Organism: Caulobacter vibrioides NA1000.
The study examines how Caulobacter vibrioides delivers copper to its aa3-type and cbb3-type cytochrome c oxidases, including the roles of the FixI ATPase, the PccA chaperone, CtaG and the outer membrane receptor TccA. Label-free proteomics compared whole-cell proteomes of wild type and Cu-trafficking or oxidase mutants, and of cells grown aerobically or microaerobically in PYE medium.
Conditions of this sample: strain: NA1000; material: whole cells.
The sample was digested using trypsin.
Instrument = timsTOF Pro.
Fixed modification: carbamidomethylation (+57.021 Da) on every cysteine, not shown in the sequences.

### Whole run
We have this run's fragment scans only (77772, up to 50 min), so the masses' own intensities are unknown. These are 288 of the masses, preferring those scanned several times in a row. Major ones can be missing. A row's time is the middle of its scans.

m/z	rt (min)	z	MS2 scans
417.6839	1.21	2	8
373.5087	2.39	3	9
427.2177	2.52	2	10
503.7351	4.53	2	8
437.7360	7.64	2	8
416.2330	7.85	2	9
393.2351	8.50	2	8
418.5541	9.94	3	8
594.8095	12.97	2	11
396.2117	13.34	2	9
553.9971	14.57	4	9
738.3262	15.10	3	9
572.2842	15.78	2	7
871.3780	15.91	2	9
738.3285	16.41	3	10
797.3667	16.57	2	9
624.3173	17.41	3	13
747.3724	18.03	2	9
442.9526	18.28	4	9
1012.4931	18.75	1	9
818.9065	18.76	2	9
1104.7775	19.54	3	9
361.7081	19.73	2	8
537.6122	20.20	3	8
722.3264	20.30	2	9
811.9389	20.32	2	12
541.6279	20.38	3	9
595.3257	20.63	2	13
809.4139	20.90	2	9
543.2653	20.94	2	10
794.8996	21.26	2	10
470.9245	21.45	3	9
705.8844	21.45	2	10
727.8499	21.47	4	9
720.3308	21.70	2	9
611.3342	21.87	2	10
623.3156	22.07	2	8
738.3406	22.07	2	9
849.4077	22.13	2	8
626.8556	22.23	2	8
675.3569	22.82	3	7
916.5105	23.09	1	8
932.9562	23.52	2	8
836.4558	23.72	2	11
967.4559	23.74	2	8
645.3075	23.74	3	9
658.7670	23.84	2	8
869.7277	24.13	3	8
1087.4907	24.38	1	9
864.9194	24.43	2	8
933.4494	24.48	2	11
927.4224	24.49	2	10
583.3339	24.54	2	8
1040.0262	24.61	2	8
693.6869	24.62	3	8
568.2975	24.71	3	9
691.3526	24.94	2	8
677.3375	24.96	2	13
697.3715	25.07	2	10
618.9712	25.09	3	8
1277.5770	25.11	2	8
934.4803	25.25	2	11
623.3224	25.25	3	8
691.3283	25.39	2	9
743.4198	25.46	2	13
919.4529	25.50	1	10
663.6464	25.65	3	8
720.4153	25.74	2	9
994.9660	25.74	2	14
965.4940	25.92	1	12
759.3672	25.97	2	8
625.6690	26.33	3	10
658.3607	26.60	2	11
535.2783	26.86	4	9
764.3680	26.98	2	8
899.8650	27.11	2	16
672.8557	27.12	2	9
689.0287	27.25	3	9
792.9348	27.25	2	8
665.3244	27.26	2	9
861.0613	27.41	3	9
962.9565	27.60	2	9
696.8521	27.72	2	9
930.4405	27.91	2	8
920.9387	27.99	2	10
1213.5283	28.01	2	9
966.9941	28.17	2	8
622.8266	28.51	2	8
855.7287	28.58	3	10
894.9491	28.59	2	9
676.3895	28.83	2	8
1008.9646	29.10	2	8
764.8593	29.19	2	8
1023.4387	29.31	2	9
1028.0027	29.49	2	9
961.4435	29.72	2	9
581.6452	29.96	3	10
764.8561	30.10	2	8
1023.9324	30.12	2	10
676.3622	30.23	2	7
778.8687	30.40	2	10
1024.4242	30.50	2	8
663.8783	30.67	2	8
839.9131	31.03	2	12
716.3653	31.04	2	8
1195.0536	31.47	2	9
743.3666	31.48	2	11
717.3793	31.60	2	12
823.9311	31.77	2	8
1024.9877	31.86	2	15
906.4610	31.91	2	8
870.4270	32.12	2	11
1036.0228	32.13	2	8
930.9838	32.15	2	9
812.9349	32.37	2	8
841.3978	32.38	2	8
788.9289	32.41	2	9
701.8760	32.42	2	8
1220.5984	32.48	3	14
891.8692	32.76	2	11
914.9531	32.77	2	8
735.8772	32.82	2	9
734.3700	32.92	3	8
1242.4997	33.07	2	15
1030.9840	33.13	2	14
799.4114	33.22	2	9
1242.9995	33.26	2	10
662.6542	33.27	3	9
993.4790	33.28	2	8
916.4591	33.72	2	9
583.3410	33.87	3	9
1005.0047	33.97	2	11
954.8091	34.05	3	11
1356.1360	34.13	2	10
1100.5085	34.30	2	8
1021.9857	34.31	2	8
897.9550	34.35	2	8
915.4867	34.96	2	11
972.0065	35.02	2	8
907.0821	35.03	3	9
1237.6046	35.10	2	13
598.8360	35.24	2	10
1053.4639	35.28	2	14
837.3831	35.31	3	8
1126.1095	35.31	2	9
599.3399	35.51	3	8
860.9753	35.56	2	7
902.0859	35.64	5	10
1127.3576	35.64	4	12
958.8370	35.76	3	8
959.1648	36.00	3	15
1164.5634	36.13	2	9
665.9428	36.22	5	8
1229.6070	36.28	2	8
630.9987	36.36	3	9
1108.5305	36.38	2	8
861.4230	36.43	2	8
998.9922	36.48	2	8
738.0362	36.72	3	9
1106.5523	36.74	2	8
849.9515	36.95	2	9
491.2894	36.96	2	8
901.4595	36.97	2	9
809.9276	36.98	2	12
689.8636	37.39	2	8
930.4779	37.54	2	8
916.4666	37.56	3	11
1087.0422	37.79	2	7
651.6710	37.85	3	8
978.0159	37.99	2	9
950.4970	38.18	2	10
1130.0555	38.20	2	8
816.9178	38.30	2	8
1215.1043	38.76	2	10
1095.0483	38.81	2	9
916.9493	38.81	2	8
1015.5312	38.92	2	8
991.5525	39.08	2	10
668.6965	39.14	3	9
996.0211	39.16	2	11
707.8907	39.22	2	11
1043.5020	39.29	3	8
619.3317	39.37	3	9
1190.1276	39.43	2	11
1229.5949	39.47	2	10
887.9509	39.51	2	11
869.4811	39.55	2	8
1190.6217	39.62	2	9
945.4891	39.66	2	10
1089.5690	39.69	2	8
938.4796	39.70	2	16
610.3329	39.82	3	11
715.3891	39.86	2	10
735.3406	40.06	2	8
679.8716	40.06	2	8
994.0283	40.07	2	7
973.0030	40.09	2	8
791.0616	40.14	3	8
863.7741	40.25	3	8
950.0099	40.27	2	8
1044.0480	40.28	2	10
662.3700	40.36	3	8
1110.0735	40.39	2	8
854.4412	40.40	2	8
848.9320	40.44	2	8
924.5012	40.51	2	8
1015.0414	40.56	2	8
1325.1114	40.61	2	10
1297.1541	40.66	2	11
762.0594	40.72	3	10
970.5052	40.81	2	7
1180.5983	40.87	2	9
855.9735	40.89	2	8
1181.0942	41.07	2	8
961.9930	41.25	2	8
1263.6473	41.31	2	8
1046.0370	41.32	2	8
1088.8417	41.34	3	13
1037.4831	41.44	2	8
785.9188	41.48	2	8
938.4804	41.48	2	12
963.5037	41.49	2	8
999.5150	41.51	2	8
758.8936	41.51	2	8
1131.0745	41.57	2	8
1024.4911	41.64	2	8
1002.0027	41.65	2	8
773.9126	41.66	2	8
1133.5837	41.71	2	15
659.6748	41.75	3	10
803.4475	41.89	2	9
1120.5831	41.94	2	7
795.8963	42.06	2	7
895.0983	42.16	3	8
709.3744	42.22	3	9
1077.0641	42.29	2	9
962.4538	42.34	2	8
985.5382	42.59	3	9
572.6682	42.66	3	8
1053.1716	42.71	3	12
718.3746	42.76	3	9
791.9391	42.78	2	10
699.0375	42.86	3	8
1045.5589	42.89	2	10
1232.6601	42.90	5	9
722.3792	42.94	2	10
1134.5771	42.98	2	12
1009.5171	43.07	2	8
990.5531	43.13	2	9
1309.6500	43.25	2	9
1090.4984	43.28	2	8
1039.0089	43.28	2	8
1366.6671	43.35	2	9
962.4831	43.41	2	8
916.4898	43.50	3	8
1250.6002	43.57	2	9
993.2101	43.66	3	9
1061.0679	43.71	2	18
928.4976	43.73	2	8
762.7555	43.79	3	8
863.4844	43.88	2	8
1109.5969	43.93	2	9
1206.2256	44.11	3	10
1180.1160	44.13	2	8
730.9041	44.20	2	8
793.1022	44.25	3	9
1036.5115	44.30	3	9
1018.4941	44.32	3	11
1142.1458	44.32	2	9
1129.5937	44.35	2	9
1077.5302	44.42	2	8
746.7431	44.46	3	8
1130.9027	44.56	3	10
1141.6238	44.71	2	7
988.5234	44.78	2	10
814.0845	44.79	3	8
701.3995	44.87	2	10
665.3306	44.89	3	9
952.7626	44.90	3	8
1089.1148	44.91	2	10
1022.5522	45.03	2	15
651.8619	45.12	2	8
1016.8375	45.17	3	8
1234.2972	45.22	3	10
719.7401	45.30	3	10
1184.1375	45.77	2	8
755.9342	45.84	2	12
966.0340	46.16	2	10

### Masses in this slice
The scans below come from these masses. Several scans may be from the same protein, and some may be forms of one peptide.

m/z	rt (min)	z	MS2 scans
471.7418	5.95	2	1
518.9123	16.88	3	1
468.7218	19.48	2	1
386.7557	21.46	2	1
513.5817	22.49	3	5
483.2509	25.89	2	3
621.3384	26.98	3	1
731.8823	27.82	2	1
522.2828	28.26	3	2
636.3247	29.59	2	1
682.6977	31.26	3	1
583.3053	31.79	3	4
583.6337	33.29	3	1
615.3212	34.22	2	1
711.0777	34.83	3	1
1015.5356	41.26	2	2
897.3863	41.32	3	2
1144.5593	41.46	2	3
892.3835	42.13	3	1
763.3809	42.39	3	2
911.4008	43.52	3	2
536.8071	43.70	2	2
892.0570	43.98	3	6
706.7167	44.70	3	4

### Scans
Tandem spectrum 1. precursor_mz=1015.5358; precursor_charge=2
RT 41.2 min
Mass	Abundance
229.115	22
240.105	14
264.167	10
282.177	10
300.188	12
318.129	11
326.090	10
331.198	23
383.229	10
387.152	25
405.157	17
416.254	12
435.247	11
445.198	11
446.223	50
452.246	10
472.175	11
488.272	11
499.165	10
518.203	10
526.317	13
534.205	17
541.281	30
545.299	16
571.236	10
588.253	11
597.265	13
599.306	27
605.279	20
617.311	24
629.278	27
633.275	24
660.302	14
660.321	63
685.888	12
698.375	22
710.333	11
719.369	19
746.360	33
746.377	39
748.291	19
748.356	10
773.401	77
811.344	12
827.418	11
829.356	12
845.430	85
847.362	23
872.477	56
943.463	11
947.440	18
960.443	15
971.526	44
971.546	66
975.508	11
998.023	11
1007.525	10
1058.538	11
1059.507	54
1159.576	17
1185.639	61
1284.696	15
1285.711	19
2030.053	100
Assigned peaks:
331.198: y3
446.223: y4
545.299: y5
660.321: y6
773.401: y7
872.477: y8
971.546: y9
1185.639: y11
1284.696: y12
300.188: b3
488.272: b5
617.311: b6
746.360: b7
845.430: b8
960.443: b9
1059.507: b10
698.375: y13-H2O(2+)
282.177: b3-H2O
383.229: b4-H2O
599.306: b6-H2O
827.418: b8-H2O
2030.053: prec
318.129: int TSQ[Deamidated]
Match: IVSTSQ[Deamidated]EVDVVVLDVDPSK
Confidence: near certain, 99%
Source protein: 30S ribosomal protein S1 (CCNA_03702, A0A0H3CCW5)

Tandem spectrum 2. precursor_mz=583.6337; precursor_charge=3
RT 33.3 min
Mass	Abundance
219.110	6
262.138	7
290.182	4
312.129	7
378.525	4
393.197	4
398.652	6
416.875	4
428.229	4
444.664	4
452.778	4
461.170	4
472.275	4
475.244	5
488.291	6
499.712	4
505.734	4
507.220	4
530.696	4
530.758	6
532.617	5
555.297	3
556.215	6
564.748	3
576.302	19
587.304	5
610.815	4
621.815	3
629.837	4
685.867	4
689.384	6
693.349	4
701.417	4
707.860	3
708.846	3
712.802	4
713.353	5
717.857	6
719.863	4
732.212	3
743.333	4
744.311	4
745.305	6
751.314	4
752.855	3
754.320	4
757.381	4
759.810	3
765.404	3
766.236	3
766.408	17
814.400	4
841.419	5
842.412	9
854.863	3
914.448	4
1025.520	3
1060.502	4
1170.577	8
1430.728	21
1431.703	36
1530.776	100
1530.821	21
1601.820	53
Assigned peaks:
262.138: y2
475.244: y4
576.302: y5
689.384: y6
1431.703: y13
1530.776: y14
1601.820: y15
219.110: b2
1060.502: b10
530.758: b10(2+)
587.304: b11(2+)
621.815: y11-NH3(2+)
757.381: y14-NH3(2+)
842.412: b8-H2O
914.448: b9-NH3
290.182: a3
428.229: int VGDR
Match: FAVGDRVDAQ[Deamidated]ITNVDK
Confidence: toss-up, 50%
Other contenders: FAVGDRVDAQITNVDK as its M+1 isotope - long shot, 10%
The extra dalton could be deamidation or an isotope peak.
Source protein: 30S ribosomal protein S1 (CCNA_03702, A0A0H3CCW5), if the peptide is right

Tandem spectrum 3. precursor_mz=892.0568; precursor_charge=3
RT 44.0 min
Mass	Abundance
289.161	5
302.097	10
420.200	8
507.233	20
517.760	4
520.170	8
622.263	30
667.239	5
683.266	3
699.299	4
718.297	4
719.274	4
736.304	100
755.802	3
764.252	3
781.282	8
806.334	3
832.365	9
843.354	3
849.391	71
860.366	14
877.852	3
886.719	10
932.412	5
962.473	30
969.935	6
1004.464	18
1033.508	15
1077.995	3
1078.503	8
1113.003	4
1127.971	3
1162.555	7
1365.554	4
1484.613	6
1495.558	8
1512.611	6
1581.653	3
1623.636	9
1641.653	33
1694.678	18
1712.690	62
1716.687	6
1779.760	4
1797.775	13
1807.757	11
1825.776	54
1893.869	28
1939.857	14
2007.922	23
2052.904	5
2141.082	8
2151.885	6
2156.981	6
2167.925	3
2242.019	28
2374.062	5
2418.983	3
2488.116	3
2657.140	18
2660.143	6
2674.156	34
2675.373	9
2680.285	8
Assigned peaks:
289.161: y3
420.200: y4
507.233: y5
622.263: y6
736.304: y7
849.391: y8
962.473: y9
1033.508: y10
1162.555: y11
1893.869: y17
2007.922: y18
1004.464: y18(2+)
1077.995: y19(2+)
2242.019: y20
2488.116: y22
302.097: b3
520.170: b5
667.239: b6
781.282: b7
1365.554: b12
683.266: b12(2+)
1512.611: b13
1641.653: b14
1712.690: b15
1825.776: b16
969.935: b17(2+)
2052.904: b18
2167.925: b19
1127.971: b20(2+)
718.297: y7-H2O
719.274: y7-NH3
832.365: y8-NH3
1113.003: y20-NH3(2+)
764.252: b7-NH3
1495.558: b13-NH3
1623.636: b14-H2O
1694.678: b15-H2O
1807.757: b16-H2O
1484.613: a13
1797.775: a16
2674.156: prec
1078.503: y19(2+) iso1
Match: ADDMSFNPTRDDFEALLNDSMGGR
Confidence: near certain, 99%
Source protein: 30S ribosomal protein S1 (CCNA_03702, A0A0H3CCW5)

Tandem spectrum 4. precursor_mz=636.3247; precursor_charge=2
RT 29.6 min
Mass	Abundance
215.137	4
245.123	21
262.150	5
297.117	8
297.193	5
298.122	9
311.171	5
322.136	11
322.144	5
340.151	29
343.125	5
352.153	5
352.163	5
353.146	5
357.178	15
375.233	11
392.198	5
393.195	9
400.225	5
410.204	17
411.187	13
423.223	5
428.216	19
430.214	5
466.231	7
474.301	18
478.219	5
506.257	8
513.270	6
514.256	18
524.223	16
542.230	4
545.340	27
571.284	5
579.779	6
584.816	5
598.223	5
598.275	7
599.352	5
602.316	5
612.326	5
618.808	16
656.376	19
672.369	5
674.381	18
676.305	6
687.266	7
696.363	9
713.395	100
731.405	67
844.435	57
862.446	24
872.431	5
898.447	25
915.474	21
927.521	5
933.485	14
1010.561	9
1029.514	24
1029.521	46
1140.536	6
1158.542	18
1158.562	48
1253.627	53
Assigned peaks: none
Match: no peptide assigned

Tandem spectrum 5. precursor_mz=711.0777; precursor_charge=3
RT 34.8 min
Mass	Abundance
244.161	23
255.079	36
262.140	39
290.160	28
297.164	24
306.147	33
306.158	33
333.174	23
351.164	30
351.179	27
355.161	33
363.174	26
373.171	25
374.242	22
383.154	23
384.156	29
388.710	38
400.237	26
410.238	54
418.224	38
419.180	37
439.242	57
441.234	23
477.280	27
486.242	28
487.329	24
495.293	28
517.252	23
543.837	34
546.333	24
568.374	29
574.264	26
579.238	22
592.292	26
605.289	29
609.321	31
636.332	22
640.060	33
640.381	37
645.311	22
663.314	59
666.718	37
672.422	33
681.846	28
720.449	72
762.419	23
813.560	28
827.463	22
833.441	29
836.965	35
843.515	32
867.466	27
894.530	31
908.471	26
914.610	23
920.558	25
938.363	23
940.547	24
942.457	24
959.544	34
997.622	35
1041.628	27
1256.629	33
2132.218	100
Assigned peaks:
487.329: y4
813.560: y7
914.610: y8
543.837: y10(2+)
959.544: y18(2+)
351.179: b3
663.314: b6
609.321: b12(2+)
333.174: b3-H2O
517.252: b5-H2O
645.311: b6-H2O
Match: VNHPSQVLAVGDTVKVQIVK
Confidence: very likely, 90%
Source protein: 30S ribosomal protein S1 (CCNA_03702, A0A0H3CCW5)

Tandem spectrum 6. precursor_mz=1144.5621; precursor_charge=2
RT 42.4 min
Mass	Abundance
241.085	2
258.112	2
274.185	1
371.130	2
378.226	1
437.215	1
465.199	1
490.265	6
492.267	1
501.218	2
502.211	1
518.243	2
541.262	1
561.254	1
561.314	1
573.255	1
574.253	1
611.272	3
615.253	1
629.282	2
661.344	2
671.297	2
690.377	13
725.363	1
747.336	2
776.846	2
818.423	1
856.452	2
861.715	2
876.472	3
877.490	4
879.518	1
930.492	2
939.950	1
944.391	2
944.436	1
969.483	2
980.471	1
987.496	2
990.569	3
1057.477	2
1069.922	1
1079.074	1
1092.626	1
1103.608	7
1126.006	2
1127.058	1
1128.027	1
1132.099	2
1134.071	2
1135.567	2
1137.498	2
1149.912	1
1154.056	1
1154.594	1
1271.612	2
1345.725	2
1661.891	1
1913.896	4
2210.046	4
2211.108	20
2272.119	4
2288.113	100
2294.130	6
Assigned peaks:
274.185: y2
490.265: y4
690.377: y6
876.472: y8
1103.608: y10
501.218: b4
629.282: b5
944.391: b8
1057.477: b9
241.085: b2-H2O
611.272: b5-H2O
1135.567: prec-H2O(2+)
Match: EEELQDEALQNISVTVSEVR
Confidence: very likely, 90%
Source protein: Ribosome-binding factor A (rbfA, B8GWZ3)

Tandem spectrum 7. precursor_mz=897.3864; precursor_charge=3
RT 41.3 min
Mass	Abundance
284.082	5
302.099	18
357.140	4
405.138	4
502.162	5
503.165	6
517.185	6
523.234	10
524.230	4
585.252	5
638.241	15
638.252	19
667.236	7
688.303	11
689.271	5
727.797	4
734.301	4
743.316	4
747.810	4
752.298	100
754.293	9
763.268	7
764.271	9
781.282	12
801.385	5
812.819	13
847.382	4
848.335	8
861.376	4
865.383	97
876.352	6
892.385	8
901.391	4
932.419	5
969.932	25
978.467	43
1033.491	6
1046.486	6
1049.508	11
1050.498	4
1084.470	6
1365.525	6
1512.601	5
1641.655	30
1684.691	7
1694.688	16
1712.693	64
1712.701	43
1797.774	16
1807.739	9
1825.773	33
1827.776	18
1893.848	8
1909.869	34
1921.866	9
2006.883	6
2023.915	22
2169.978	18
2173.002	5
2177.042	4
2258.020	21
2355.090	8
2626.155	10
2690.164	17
Against scan 3, the neutral mass is about 15.99 Da heavier. The peaks in common include scan 3's b6, b7, b12, b13, b14, b15, b16 and b17(2+). Moved by the same mass: that scan's y5 to 523.234, y6 to 638.252, y7 to 752.298, y8 to 865.383, y9 to 978.467.
Assigned peaks:
523.234: y5
638.252: y6
752.298: y7
865.383: y8
978.467: y9
1049.508: y10
1909.869: y17
2023.915: y18
2258.020: y20
302.099: b3
667.236: b6
781.282: b7
1365.525: b12
1512.601: b13
1641.655: b14
1712.693: b15
1825.773: b16
969.932: b17(2+)
1084.470: b19(2+)
688.303: y7-CH4SO
801.385: y8-CH4SO
847.382: y8-H2O
2006.883: y18-NH3
502.162: b5-H2O
763.268: b7-H2O
747.810: b13-H2O(2+)
812.819: b14-NH3(2+)
1694.688: b15-H2O
848.335: b15-NH3(2+)
1807.739: b16-H2O
1684.691: a15
1797.774: a16
2690.164: prec
Match: ADDMSFNPTRDDFEALLNDSM[Oxidation]GGR
Confidence: near certain, 99%
Source protein: 30S ribosomal protein S1 (CCNA_03702, A0A0H3CCW5)

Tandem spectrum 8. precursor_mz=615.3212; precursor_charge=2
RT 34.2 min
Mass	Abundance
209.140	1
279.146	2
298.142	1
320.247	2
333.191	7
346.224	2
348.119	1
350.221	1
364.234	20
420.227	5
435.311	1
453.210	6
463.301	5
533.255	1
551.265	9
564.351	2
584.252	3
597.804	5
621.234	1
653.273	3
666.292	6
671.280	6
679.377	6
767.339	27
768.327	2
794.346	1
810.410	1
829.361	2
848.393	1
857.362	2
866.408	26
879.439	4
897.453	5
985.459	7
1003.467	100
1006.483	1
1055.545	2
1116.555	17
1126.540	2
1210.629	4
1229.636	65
Assigned peaks:
333.191: y2
420.227: y3
551.265: y4
666.292: y5
767.339: y6
866.408: y7
1003.467: y8
1116.555: y9
364.234: b3
463.301: b4
564.351: b5
679.377: b6
810.410: b7
897.453: b8
533.255: y4-H2O
848.393: y7-H2O
985.459: y8-H2O
346.224: b3-H2O
879.439: b8-H2O
435.311: a4
1229.636: prec
350.221: int LHV
453.210: int HVTD
Match: LLHVTDMSWK
Confidence: near certain, 99%
Source protein: 30S ribosomal protein S1 (CCNA_03702, A0A0H3CCW5)

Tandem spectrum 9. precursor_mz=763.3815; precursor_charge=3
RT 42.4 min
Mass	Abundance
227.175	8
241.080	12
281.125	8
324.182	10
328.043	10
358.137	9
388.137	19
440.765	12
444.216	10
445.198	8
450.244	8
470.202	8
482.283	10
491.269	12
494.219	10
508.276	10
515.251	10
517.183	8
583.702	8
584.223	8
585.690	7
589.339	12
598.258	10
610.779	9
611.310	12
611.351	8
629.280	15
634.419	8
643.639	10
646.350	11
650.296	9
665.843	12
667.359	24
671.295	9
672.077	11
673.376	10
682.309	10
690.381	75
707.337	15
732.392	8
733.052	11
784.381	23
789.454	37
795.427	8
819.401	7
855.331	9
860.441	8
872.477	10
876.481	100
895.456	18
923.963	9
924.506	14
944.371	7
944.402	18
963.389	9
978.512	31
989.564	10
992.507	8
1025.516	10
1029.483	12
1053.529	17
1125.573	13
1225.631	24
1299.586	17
Same neutral mass as scan 6, in a different charge state and at about the same time. Shared peaks include that scan's b5, y6 and y8.
Assigned peaks:
589.339: y5
690.381: y6
789.454: y7
876.481: y8
989.564: y9
388.137: b3
629.280: b5
1299.586: b11
241.080: b2-H2O
855.331: b7-H2O
Match: EEELQDEALQNISVTVSEVR
Confidence: very likely, 90%
Source protein: Ribosome-binding factor A (rbfA, B8GWZ3)

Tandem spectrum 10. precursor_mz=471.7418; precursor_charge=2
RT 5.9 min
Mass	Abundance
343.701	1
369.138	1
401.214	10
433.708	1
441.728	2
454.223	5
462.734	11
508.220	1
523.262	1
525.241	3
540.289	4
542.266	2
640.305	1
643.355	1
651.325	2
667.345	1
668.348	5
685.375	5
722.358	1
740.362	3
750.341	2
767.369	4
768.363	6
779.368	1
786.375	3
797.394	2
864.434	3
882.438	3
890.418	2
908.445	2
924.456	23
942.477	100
Assigned peaks:
401.214: y3
685.375: y5
542.266: b4
768.363: b6
540.289: y4-NH3
668.348: y5-NH3
797.394: y6-NH3
369.138: b3-NH3
525.241: b4-NH3
750.341: b6-H2O
462.734: prec-H2O(2+)
942.477: prec
Match: QEQRPER
Confidence: near certain, 98%
Source protein: 30S ribosomal protein S1 (CCNA_03702, A0A0H3CCW5)

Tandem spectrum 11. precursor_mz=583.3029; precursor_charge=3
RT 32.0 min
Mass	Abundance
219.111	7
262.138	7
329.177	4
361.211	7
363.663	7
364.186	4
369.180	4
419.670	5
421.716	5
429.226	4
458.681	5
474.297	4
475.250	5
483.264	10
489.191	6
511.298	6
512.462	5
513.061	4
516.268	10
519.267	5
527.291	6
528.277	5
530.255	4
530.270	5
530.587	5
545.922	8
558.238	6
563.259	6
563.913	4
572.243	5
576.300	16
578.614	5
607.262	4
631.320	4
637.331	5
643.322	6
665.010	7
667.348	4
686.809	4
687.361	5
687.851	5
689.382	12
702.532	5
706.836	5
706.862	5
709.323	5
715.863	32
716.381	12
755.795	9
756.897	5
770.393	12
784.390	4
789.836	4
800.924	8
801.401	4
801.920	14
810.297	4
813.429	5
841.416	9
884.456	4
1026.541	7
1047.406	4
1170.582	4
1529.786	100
Assigned peaks:
262.138: y2
361.211: y3
475.250: y4
576.300: y5
689.382: y6
687.361: y12(2+)
715.863: y13(2+)
1529.786: y14
800.924: y15(2+)
219.111: b2
530.270: b10(2+)
637.331: b12(2+)
801.401: b15(2+)
706.862: y13-H2O(2+)
756.897: y14-NH3(2+)
421.716: b8-H2O(2+)
Match: FAVGDRVDAQITNVDK
Confidence: near certain, 99%
Source protein: 30S ribosomal protein S1 (CCNA_03702, A0A0H3CCW5)

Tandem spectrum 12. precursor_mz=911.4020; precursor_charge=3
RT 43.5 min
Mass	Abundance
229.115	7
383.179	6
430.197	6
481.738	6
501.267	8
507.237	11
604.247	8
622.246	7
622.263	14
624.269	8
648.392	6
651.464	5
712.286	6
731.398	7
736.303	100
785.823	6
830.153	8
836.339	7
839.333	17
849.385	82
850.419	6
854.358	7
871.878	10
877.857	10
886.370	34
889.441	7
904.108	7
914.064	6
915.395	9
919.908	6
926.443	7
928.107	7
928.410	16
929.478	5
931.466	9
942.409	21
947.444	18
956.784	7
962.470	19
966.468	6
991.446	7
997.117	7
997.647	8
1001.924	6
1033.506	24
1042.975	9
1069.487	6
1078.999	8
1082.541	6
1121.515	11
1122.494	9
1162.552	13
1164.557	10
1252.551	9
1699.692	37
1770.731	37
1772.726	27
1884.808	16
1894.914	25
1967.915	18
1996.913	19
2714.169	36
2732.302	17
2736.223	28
Against scan 3, the neutral mass is about 58.04 Da heavier. Recurring here: scan 3's y5, y6, y7, y8, y9, y10 and y11. Moved by the same mass, divided by the ion's charge: scan 3's b12(2+) to 712.286.
Assigned peaks:
507.237: y5
622.263: y6
736.303: y7
849.385: y8
962.470: y9
481.738: y9(2+)
1033.506: y10
1162.552: y11
947.444: y17(2+)
1121.515: y20(2+)
1252.551: y22(2+)
712.286: b12(2+)
785.823: b13(2+)
942.409: b16(2+)
604.247: y6-H2O
1069.487: y19-NH3(2+)
430.197: int LNDS
Match: [Acetyl]-ADDM[Oxidation]SFNPTRDDFEALLNDSMGGR
Confidence: very likely, 90%
Source protein: 30S ribosomal protein S1 (CCNA_03702, A0A0H3CCW5)

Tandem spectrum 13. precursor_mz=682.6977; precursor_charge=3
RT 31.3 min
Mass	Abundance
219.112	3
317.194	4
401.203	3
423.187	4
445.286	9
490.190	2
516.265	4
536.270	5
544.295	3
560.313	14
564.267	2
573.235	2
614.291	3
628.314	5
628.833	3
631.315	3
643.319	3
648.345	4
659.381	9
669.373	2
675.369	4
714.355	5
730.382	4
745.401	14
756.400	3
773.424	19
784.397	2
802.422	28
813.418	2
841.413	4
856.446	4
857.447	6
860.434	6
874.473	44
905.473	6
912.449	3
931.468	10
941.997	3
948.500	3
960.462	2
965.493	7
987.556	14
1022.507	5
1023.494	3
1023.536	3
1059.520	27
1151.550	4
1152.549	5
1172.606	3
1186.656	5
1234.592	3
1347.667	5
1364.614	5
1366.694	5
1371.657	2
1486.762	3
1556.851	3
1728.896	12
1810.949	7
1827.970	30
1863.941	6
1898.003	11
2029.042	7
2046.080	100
Against scan 11, the neutral mass is about 298.18 Da heavier. Recurring here: scan 11's b2. Shifted by that mass: that scan's y2 to 560.313 (y5 here), y3 to 659.381 (y6 here), y4 to 773.424 (y7 here), y5 to 874.473 (y8 here), y6 to 987.556 (y9 here).
Assigned peaks:
317.194: y3
445.286: y4
560.313: y5
659.381: y6
773.424: y7
874.473: y8
987.556: y9
1186.656: y11
1556.851: y14
1728.896: y16
1827.970: y17
219.112: b2
745.401: b7
860.434: b8
931.468: b9
1059.520: b10
1172.606: b11
1486.762: b14
756.400: y7-NH3
857.447: y8-NH3
1810.949: y17-NH3
905.473: y17-H2O(2+)
628.314: b6-H2O
856.446: b16-H2O(2+)
1023.536: prec(2+)
2046.080: prec
Match: FAVGDRVDAQITNVDKAAR
Confidence: near certain, 99%
Source protein: 30S ribosomal protein S1 (CCNA_03702, A0A0H3CCW5)

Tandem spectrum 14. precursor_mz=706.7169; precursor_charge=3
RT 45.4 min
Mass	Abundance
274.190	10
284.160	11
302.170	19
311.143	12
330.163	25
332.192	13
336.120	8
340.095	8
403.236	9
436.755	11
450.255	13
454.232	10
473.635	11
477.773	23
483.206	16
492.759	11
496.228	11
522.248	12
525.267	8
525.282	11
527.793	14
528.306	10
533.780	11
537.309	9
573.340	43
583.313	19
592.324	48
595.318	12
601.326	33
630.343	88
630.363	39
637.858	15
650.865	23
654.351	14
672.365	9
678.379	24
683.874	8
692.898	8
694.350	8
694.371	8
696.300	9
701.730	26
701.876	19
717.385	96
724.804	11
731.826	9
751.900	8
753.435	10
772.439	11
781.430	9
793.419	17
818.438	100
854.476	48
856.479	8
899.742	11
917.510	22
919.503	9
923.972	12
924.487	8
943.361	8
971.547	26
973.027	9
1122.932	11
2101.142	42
Assigned peaks:
274.190: y2
403.236: y3
573.340: y5
630.363: y6
717.385: y7
818.438: y8
917.510: y9
672.365: b6
436.755: b8(2+)
971.547: b9
601.326: b11(2+)
650.865: b12(2+)
450.255: y9-H2O(2+)
654.351: b6-H2O
753.435: b7-H2O
854.476: b8-H2O
477.773: b9-NH3(2+)
527.793: b10-H2O(2+)
592.324: b11-H2O(2+)
793.419: b16-NH3(2+)
Match: KNQTVTVTVTEVTSGGIEVR
Confidence: very likely, 90%
Source protein: 30S ribosomal protein S1 (CCNA_03702, A0A0H3CCW5)

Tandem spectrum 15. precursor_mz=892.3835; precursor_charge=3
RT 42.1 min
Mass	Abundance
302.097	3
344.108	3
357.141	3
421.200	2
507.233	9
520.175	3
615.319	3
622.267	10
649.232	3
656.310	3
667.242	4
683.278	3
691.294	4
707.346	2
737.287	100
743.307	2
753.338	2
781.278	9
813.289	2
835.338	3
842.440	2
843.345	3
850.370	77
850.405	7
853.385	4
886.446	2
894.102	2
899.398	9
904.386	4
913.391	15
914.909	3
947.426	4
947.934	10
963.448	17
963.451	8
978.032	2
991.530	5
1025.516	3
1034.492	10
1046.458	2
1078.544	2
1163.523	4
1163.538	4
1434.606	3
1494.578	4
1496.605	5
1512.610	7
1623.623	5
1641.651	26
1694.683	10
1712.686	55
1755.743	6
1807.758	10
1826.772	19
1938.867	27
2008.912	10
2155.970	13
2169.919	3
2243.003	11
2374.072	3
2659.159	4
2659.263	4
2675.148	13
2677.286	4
Against scan 3, the neutral mass is about 0.98 Da heavier. The peaks in common include scan 3's b6, b7, b12(2+), b13, b14, b15, y5 and y6. Moved by the same mass: scan 3's y7 to 737.287, y8 to 850.370, y9 to 963.451, y10 to 1034.492, y11 to 1163.538.
Assigned peaks:
507.233: y5
622.267: y6
737.287: y7
850.370: y8
963.451: y9
1034.492: y10
1163.538: y11
899.398: y16(2+)
947.934: y17(2+)
2008.912: y18
2155.970: y19
2243.003: y20
2374.072: y21
302.097: b3
520.175: b5
667.242: b6
781.278: b7
683.278: b12(2+)
1512.610: b13
1641.651: b14
1712.686: b15
913.391: b16(2+)
1938.867: b17
649.232: b6-H2O
1494.578: b13-H2O
1623.623: b14-H2O
1694.683: b15-H2O
1807.758: b16-H2O
904.386: b16-H2O(2+)
2675.148: prec
Match: ADDMSFNPTRDDFEALLN[Deamidated]DSMGGR
Confidence: near certain, 99%
Source protein: 30S ribosomal protein S1 (CCNA_03702, A0A0H3CCW5)

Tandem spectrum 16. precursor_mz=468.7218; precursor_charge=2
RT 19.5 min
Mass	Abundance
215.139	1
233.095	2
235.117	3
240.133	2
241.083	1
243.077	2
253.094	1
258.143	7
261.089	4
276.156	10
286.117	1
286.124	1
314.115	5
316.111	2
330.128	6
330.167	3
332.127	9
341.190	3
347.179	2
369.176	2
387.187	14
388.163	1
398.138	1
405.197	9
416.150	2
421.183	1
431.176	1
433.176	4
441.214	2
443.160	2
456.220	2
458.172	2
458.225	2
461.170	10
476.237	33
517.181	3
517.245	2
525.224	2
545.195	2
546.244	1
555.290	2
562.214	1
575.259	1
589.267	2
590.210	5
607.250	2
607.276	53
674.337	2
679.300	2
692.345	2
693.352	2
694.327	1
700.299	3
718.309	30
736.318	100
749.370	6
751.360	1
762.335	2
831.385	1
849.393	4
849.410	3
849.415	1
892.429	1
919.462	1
Assigned peaks:
276.156: y2
405.197: y3
476.237: y4
607.276: y5
736.318: y6
849.410: y7
330.167: b3
258.143: y2-H2O
387.187: y3-H2O
458.225: y4-H2O
589.267: y5-H2O
718.309: y6-H2O
831.385: y7-H2O
233.095: int EM-CO
261.089: int EM
314.115: int EMA-H2O
330.128: int AEE
332.127: int EMA
461.170: int EMAE
Match: SLEMAEEK
Confidence: near certain, 99%
Source protein: 30S ribosomal protein S1 (CCNA_03702, A0A0H3CCW5)
Further peaks fit a co-eluting peptide: TKPHCNIGTIGHVDHGK, charge 4, m/z 468.49; its peaks: y4 456.220, y5 555.290, y6 692.345, y7 749.370

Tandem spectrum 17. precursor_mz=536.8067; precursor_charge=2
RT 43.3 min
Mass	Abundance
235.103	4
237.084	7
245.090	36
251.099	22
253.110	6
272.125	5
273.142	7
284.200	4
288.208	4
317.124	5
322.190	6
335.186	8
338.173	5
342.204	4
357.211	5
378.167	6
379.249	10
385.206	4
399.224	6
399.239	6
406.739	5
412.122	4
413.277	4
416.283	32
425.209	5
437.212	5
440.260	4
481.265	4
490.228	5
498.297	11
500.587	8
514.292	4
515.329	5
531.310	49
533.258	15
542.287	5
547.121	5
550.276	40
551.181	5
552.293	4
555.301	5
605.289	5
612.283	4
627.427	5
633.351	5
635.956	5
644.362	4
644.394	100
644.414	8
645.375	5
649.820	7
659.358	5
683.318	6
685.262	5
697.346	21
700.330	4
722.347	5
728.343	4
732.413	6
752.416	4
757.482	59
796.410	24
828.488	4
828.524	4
Assigned peaks:
416.283: y4
531.310: y5
644.394: y6
757.482: y7
379.249: y7(2+)
828.524: y8
245.090: b2
542.287: b5
514.292: y5-NH3
385.206: int IDVG
Match: D[Dehydrated]FAIIDVGLK
Confidence: very likely, 90%
Source protein: 30S ribosomal protein S1 (CCNA_03702, A0A0H3CCW5)

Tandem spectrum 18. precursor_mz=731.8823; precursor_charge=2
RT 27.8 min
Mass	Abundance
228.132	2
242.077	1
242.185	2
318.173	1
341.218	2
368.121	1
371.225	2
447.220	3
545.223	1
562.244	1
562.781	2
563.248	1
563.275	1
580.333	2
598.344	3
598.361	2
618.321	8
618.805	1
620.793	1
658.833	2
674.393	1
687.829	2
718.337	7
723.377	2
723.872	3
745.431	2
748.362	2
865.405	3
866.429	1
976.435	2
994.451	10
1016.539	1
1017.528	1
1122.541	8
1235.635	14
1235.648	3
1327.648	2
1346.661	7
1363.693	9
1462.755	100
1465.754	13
Assigned peaks:
318.173: y3
447.220: y4
562.244: y5
718.337: y7
865.405: y8
994.451: y9
1122.541: y10
1235.635: y11
618.321: y11(2+)
1363.693: y12
228.132: b2
341.218: b3
598.361: b5
745.431: b6
1016.539: b9
658.833: b12(2+)
545.223: y5-NH3
976.435: y9-H2O
1346.661: y12-NH3
723.377: prec-NH3(2+)
1462.755: prec
723.872: prec-NH3(2+) iso1
Match: VQLKEFGVDENGK
Confidence: near certain, 99%
Source protein: 30S ribosomal protein S1 (CCNA_03702, A0A0H3CCW5)

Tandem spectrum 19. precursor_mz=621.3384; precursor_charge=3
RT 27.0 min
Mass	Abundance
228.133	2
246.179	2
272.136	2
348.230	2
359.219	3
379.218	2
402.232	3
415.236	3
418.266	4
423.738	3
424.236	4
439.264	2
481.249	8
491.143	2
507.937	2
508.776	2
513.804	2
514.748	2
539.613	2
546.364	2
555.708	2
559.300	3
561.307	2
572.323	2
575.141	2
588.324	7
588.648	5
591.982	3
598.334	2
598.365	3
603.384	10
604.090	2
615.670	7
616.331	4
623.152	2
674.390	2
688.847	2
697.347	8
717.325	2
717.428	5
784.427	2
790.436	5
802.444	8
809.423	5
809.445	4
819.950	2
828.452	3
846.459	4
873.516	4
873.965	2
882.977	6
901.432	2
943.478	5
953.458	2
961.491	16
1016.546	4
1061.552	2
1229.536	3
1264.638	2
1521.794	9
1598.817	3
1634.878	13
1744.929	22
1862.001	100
Against scan 18, this peptide measures about 399.24 Da heavier. Shared peaks include scan 18's b2, b5 and b9. Shifted by that mass: scan 18's y3 to 717.428 (y7 here), y4 to 846.459 (y8 here), y5 to 961.491 (y9 here), y8 to 1264.638 (y12 here), y10 to 1521.794 (y14 here).
Assigned peaks:
246.179: y2
418.266: y4
546.364: y5
603.384: y6
717.428: y7
359.219: y7(2+)
846.459: y8
423.738: y8(2+)
961.491: y9
481.249: y9(2+)
559.300: y11(2+)
1264.638: y12
697.347: y13(2+)
1521.794: y14
507.937: y14(3+)
1634.878: y15
228.133: b2
598.365: b5
802.444: b7
1016.546: b9
508.776: b9(2+)
828.452: y8-H2O
943.478: y9-H2O
688.847: y13-NH3(2+)
809.423: y15-NH3(2+)
1744.929: y16-H2O
784.427: b7-H2O
1598.817: b15-H2O
615.670: prec-NH3(3+)
1862.001: prec
Match: VQLKEFGVDENGKATVK
Confidence: near certain, 99%
Source protein: 30S ribosomal protein S1 (CCNA_03702, A0A0H3CCW5)

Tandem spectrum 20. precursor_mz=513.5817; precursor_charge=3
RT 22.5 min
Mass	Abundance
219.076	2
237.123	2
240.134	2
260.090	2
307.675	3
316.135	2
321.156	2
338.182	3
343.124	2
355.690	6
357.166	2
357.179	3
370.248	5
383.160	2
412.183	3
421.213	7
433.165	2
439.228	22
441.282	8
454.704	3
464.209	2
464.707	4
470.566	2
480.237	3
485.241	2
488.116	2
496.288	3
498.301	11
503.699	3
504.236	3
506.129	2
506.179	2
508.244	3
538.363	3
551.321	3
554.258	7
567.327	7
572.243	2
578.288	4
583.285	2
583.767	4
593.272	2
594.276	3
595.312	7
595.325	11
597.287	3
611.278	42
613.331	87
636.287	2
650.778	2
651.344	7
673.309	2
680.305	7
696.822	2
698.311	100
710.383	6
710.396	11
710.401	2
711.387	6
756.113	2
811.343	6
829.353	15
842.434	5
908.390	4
Assigned peaks:
338.182: y2
439.228: y3
554.258: y4
611.278: y5
698.311: y6
829.353: y7
370.248: b3
441.282: b4
498.301: b5
613.331: b6
710.383: b7
355.690: b7(2+)
421.213: b8(2+)
321.156: y2-NH3
593.272: y5-H2O
680.305: y6-H2O
811.343: y7-H2O
908.390: y8-H2O
454.704: y8-H2O(2+)
696.822: y13-H2O(2+)
240.134: b2-NH3
595.325: b6-H2O
357.179: int LAGD
Match: KQLAGDPMSGDTYR
Confidence: near certain, 99%
Source protein: 30S ribosomal protein S1 (CCNA_03702, A0A0H3CCW5)

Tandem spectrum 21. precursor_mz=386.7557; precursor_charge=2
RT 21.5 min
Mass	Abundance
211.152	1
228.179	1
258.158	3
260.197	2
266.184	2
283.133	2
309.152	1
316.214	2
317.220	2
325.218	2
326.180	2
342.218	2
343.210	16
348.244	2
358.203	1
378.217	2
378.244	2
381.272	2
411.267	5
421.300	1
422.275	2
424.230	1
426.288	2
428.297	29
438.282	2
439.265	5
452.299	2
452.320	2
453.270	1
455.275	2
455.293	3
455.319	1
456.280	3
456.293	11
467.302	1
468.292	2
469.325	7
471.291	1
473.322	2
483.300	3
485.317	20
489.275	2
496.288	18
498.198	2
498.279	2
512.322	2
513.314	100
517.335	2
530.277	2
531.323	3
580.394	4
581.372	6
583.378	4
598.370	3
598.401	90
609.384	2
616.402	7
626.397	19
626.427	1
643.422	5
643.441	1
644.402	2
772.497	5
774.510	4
Assigned peaks:
260.197: y2
317.220: y3
517.335: y5
616.402: y6
343.210: b3
456.293: b4
513.314: b5
626.397: b6
326.180: b3-NH3
438.282: b4-H2O
439.265: b4-NH3
496.288: b5-NH3
228.179: a2
428.297: a4
485.317: a5
598.401: a6
378.244: prec-NH3(2+)
Match: RVSLGLK
Confidence: very likely, 85%
Source protein: 30S ribosomal protein S1 (CCNA_03702, A0A0H3CCW5)

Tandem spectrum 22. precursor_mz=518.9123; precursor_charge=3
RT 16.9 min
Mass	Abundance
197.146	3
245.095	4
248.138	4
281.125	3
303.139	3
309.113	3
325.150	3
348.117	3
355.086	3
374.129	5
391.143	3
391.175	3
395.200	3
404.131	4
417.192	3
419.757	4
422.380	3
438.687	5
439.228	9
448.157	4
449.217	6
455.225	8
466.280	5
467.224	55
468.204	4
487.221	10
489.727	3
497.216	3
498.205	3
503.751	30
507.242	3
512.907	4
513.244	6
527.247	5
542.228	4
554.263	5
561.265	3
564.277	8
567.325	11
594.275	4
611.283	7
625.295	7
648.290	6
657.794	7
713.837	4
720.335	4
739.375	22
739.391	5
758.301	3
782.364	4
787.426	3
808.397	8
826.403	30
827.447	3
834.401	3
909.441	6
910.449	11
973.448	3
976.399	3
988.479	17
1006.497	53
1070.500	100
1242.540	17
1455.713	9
Assigned peaks:
466.280: y3
567.325: y4
739.375: y6
826.403: y7
973.448: y8
487.221: y8(2+)
1070.500: y9
1242.540: y11
713.837: y13(2+)
808.397: y7-H2O
909.441: y8-CH4SO
455.225: y8-CH4SO(2+)
1006.497: y9-CH4SO
527.247: y9-NH3(2+)
648.290: y12-H2O(2+)
467.224: b5-H2O
468.204: b5-NH3
564.277: b6-H2O
512.907: prec-H2O(3+)
513.244: prec-NH3(3+)
245.095: int PM[Oxidation]
Match: QLAGDPM[Oxidation]SGDTYRK
Confidence: near certain, 99%
Source protein: 30S ribosomal protein S1 (CCNA_03702, A0A0H3CCW5)

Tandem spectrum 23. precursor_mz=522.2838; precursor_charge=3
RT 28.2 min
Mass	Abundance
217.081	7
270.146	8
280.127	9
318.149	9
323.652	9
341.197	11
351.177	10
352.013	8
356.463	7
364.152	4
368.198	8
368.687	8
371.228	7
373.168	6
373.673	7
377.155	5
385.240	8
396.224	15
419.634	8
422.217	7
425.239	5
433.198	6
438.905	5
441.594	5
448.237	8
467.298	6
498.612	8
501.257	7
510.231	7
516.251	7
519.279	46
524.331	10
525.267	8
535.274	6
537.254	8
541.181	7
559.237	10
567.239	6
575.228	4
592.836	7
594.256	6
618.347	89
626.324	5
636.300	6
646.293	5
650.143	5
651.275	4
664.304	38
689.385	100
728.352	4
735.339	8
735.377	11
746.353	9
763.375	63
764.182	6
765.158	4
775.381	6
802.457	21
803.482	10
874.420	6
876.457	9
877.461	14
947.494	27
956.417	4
Assigned peaks:
519.279: y5
618.347: y6
689.385: y7
351.177: b3
664.304: b6
763.375: b7
876.457: b8
947.494: b9
646.293: b6-H2O
323.652: b6-H2O(2+)
746.353: b7-NH3
373.673: b7-NH3(2+)
735.377: a7
217.081: int SQ[Deamidated]
Match: VNHPSQ[Deamidated]VLAVGDTVK
Confidence: very likely, 90%
Other contenders: VN[Deamidated]HPSQVLAVGDTVK - long shot, 5%
The fragments leave the site open.
Source protein: 30S ribosomal protein S1 (CCNA_03702, A0A0H3CCW5)

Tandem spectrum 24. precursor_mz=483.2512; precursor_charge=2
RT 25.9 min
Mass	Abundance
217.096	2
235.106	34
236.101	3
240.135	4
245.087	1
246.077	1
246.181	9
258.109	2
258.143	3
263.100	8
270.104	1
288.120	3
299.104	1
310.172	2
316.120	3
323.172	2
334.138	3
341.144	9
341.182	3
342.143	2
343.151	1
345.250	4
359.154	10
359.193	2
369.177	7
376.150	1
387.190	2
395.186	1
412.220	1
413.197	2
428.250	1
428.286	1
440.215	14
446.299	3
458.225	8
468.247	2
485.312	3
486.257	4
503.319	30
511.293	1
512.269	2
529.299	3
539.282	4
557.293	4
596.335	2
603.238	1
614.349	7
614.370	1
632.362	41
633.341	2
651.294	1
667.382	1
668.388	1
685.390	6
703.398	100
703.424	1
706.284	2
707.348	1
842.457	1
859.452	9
Assigned peaks:
246.181: y2
345.250: y3
446.299: y4
503.319: y5
632.362: y6
703.398: y7
263.100: b2
334.138: b3
428.286: y4-H2O
485.312: y5-H2O
614.349: y6-H2O
685.390: y7-H2O
603.238: b6-H2O
235.106: a2
240.135: int GTV-H2O
258.109: int AEG
258.143: int GTV
288.120: int EGT
359.154: int AEGT
387.190: int EGTV
Match: DFAEGTVVK
Confidence: near certain, 99%
Source protein: 30S ribosomal protein S1 (CCNA_03702, A0A0H3CCW5)

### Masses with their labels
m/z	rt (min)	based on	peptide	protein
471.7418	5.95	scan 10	QEQRPER	30S ribosomal protein S1 (A0A0H3CCW5)
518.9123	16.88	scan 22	QLAGDPM[Oxidation]SGDTYRK	30S ribosomal protein S1 (A0A0H3CCW5)
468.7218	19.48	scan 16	SLEMAEEK	30S ribosomal protein S1 (A0A0H3CCW5)
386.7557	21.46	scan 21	RVSLGLK	30S ribosomal protein S1 (A0A0H3CCW5)
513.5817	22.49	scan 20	KQLAGDPMSGDTYR	30S ribosomal protein S1 (A0A0H3CCW5)
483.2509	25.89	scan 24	DFAEGTVVK	30S ribosomal protein S1 (A0A0H3CCW5)
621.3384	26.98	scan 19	VQLKEFGVDENGKATVK	30S ribosomal protein S1 (A0A0H3CCW5)
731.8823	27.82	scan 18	VQLKEFGVDENGK	30S ribosomal protein S1 (A0A0H3CCW5)
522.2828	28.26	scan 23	VNHPSQ[Deamidated]VLAVGDTVK (site uncertain)	30S ribosomal protein S1 (A0A0H3CCW5)
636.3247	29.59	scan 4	unknown	-
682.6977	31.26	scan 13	FAVGDRVDAQITNVDKAAR	30S ribosomal protein S1 (A0A0H3CCW5)
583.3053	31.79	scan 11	FAVGDRVDAQITNVDK	30S ribosomal protein S1 (A0A0H3CCW5)
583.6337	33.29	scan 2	FAVGDRVDAQ[Deamidated]ITNVDK (only a guess)	30S ribosomal protein S1 (A0A0H3CCW5), if the peptide is right
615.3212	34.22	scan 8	LLHVTDMSWK	30S ribosomal protein S1 (A0A0H3CCW5)
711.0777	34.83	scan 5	VNHPSQVLAVGDTVKVQIVK	30S ribosomal protein S1 (A0A0H3CCW5)
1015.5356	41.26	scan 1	IVSTSQ[Deamidated]EVDVVVLDVDPSK	30S ribosomal protein S1 (A0A0H3CCW5)
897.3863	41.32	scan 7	ADDMSFNPTRDDFEALLNDSM[Oxidation]GGR	30S ribosomal protein S1 (A0A0H3CCW5)
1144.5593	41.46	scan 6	EEELQDEALQNISVTVSEVR	rbfA
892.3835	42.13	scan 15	ADDMSFNPTRDDFEALLN[Deamidated]DSMGGR	30S ribosomal protein S1 (A0A0H3CCW5)
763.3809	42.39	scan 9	EEELQDEALQNISVTVSEVR	rbfA
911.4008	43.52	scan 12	[Acetyl]-ADDM[Oxidation]SFNPTRDDFEALLNDSMGGR	30S ribosomal protein S1 (A0A0H3CCW5)
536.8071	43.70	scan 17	D[Dehydrated]FAIIDVGLK	30S ribosomal protein S1 (A0A0H3CCW5)
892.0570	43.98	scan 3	ADDMSFNPTRDDFEALLNDSMGGR	30S ribosomal protein S1 (A0A0H3CCW5)
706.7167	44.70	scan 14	KNQTVTVTVTEVTSGGIEVR	30S ribosomal protein S1 (A0A0H3CCW5)

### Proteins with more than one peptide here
- Scans 1, 3, 5, 7, 8, 10, 11, 12, 13, 14, 15, 16, 17, 18, 19, 20, 21, 22, 23 and 24: 17 peptides of 30S ribosomal protein S1 (CCNA_03702, A0A0H3CCW5). These scans cover residues 2-34, 43-52, 57-73, 227-236, 238-257, 331-349, 351-357, 444-477, 499-524 and 532-539 of its 569 residues. Scan 2 may belong here too.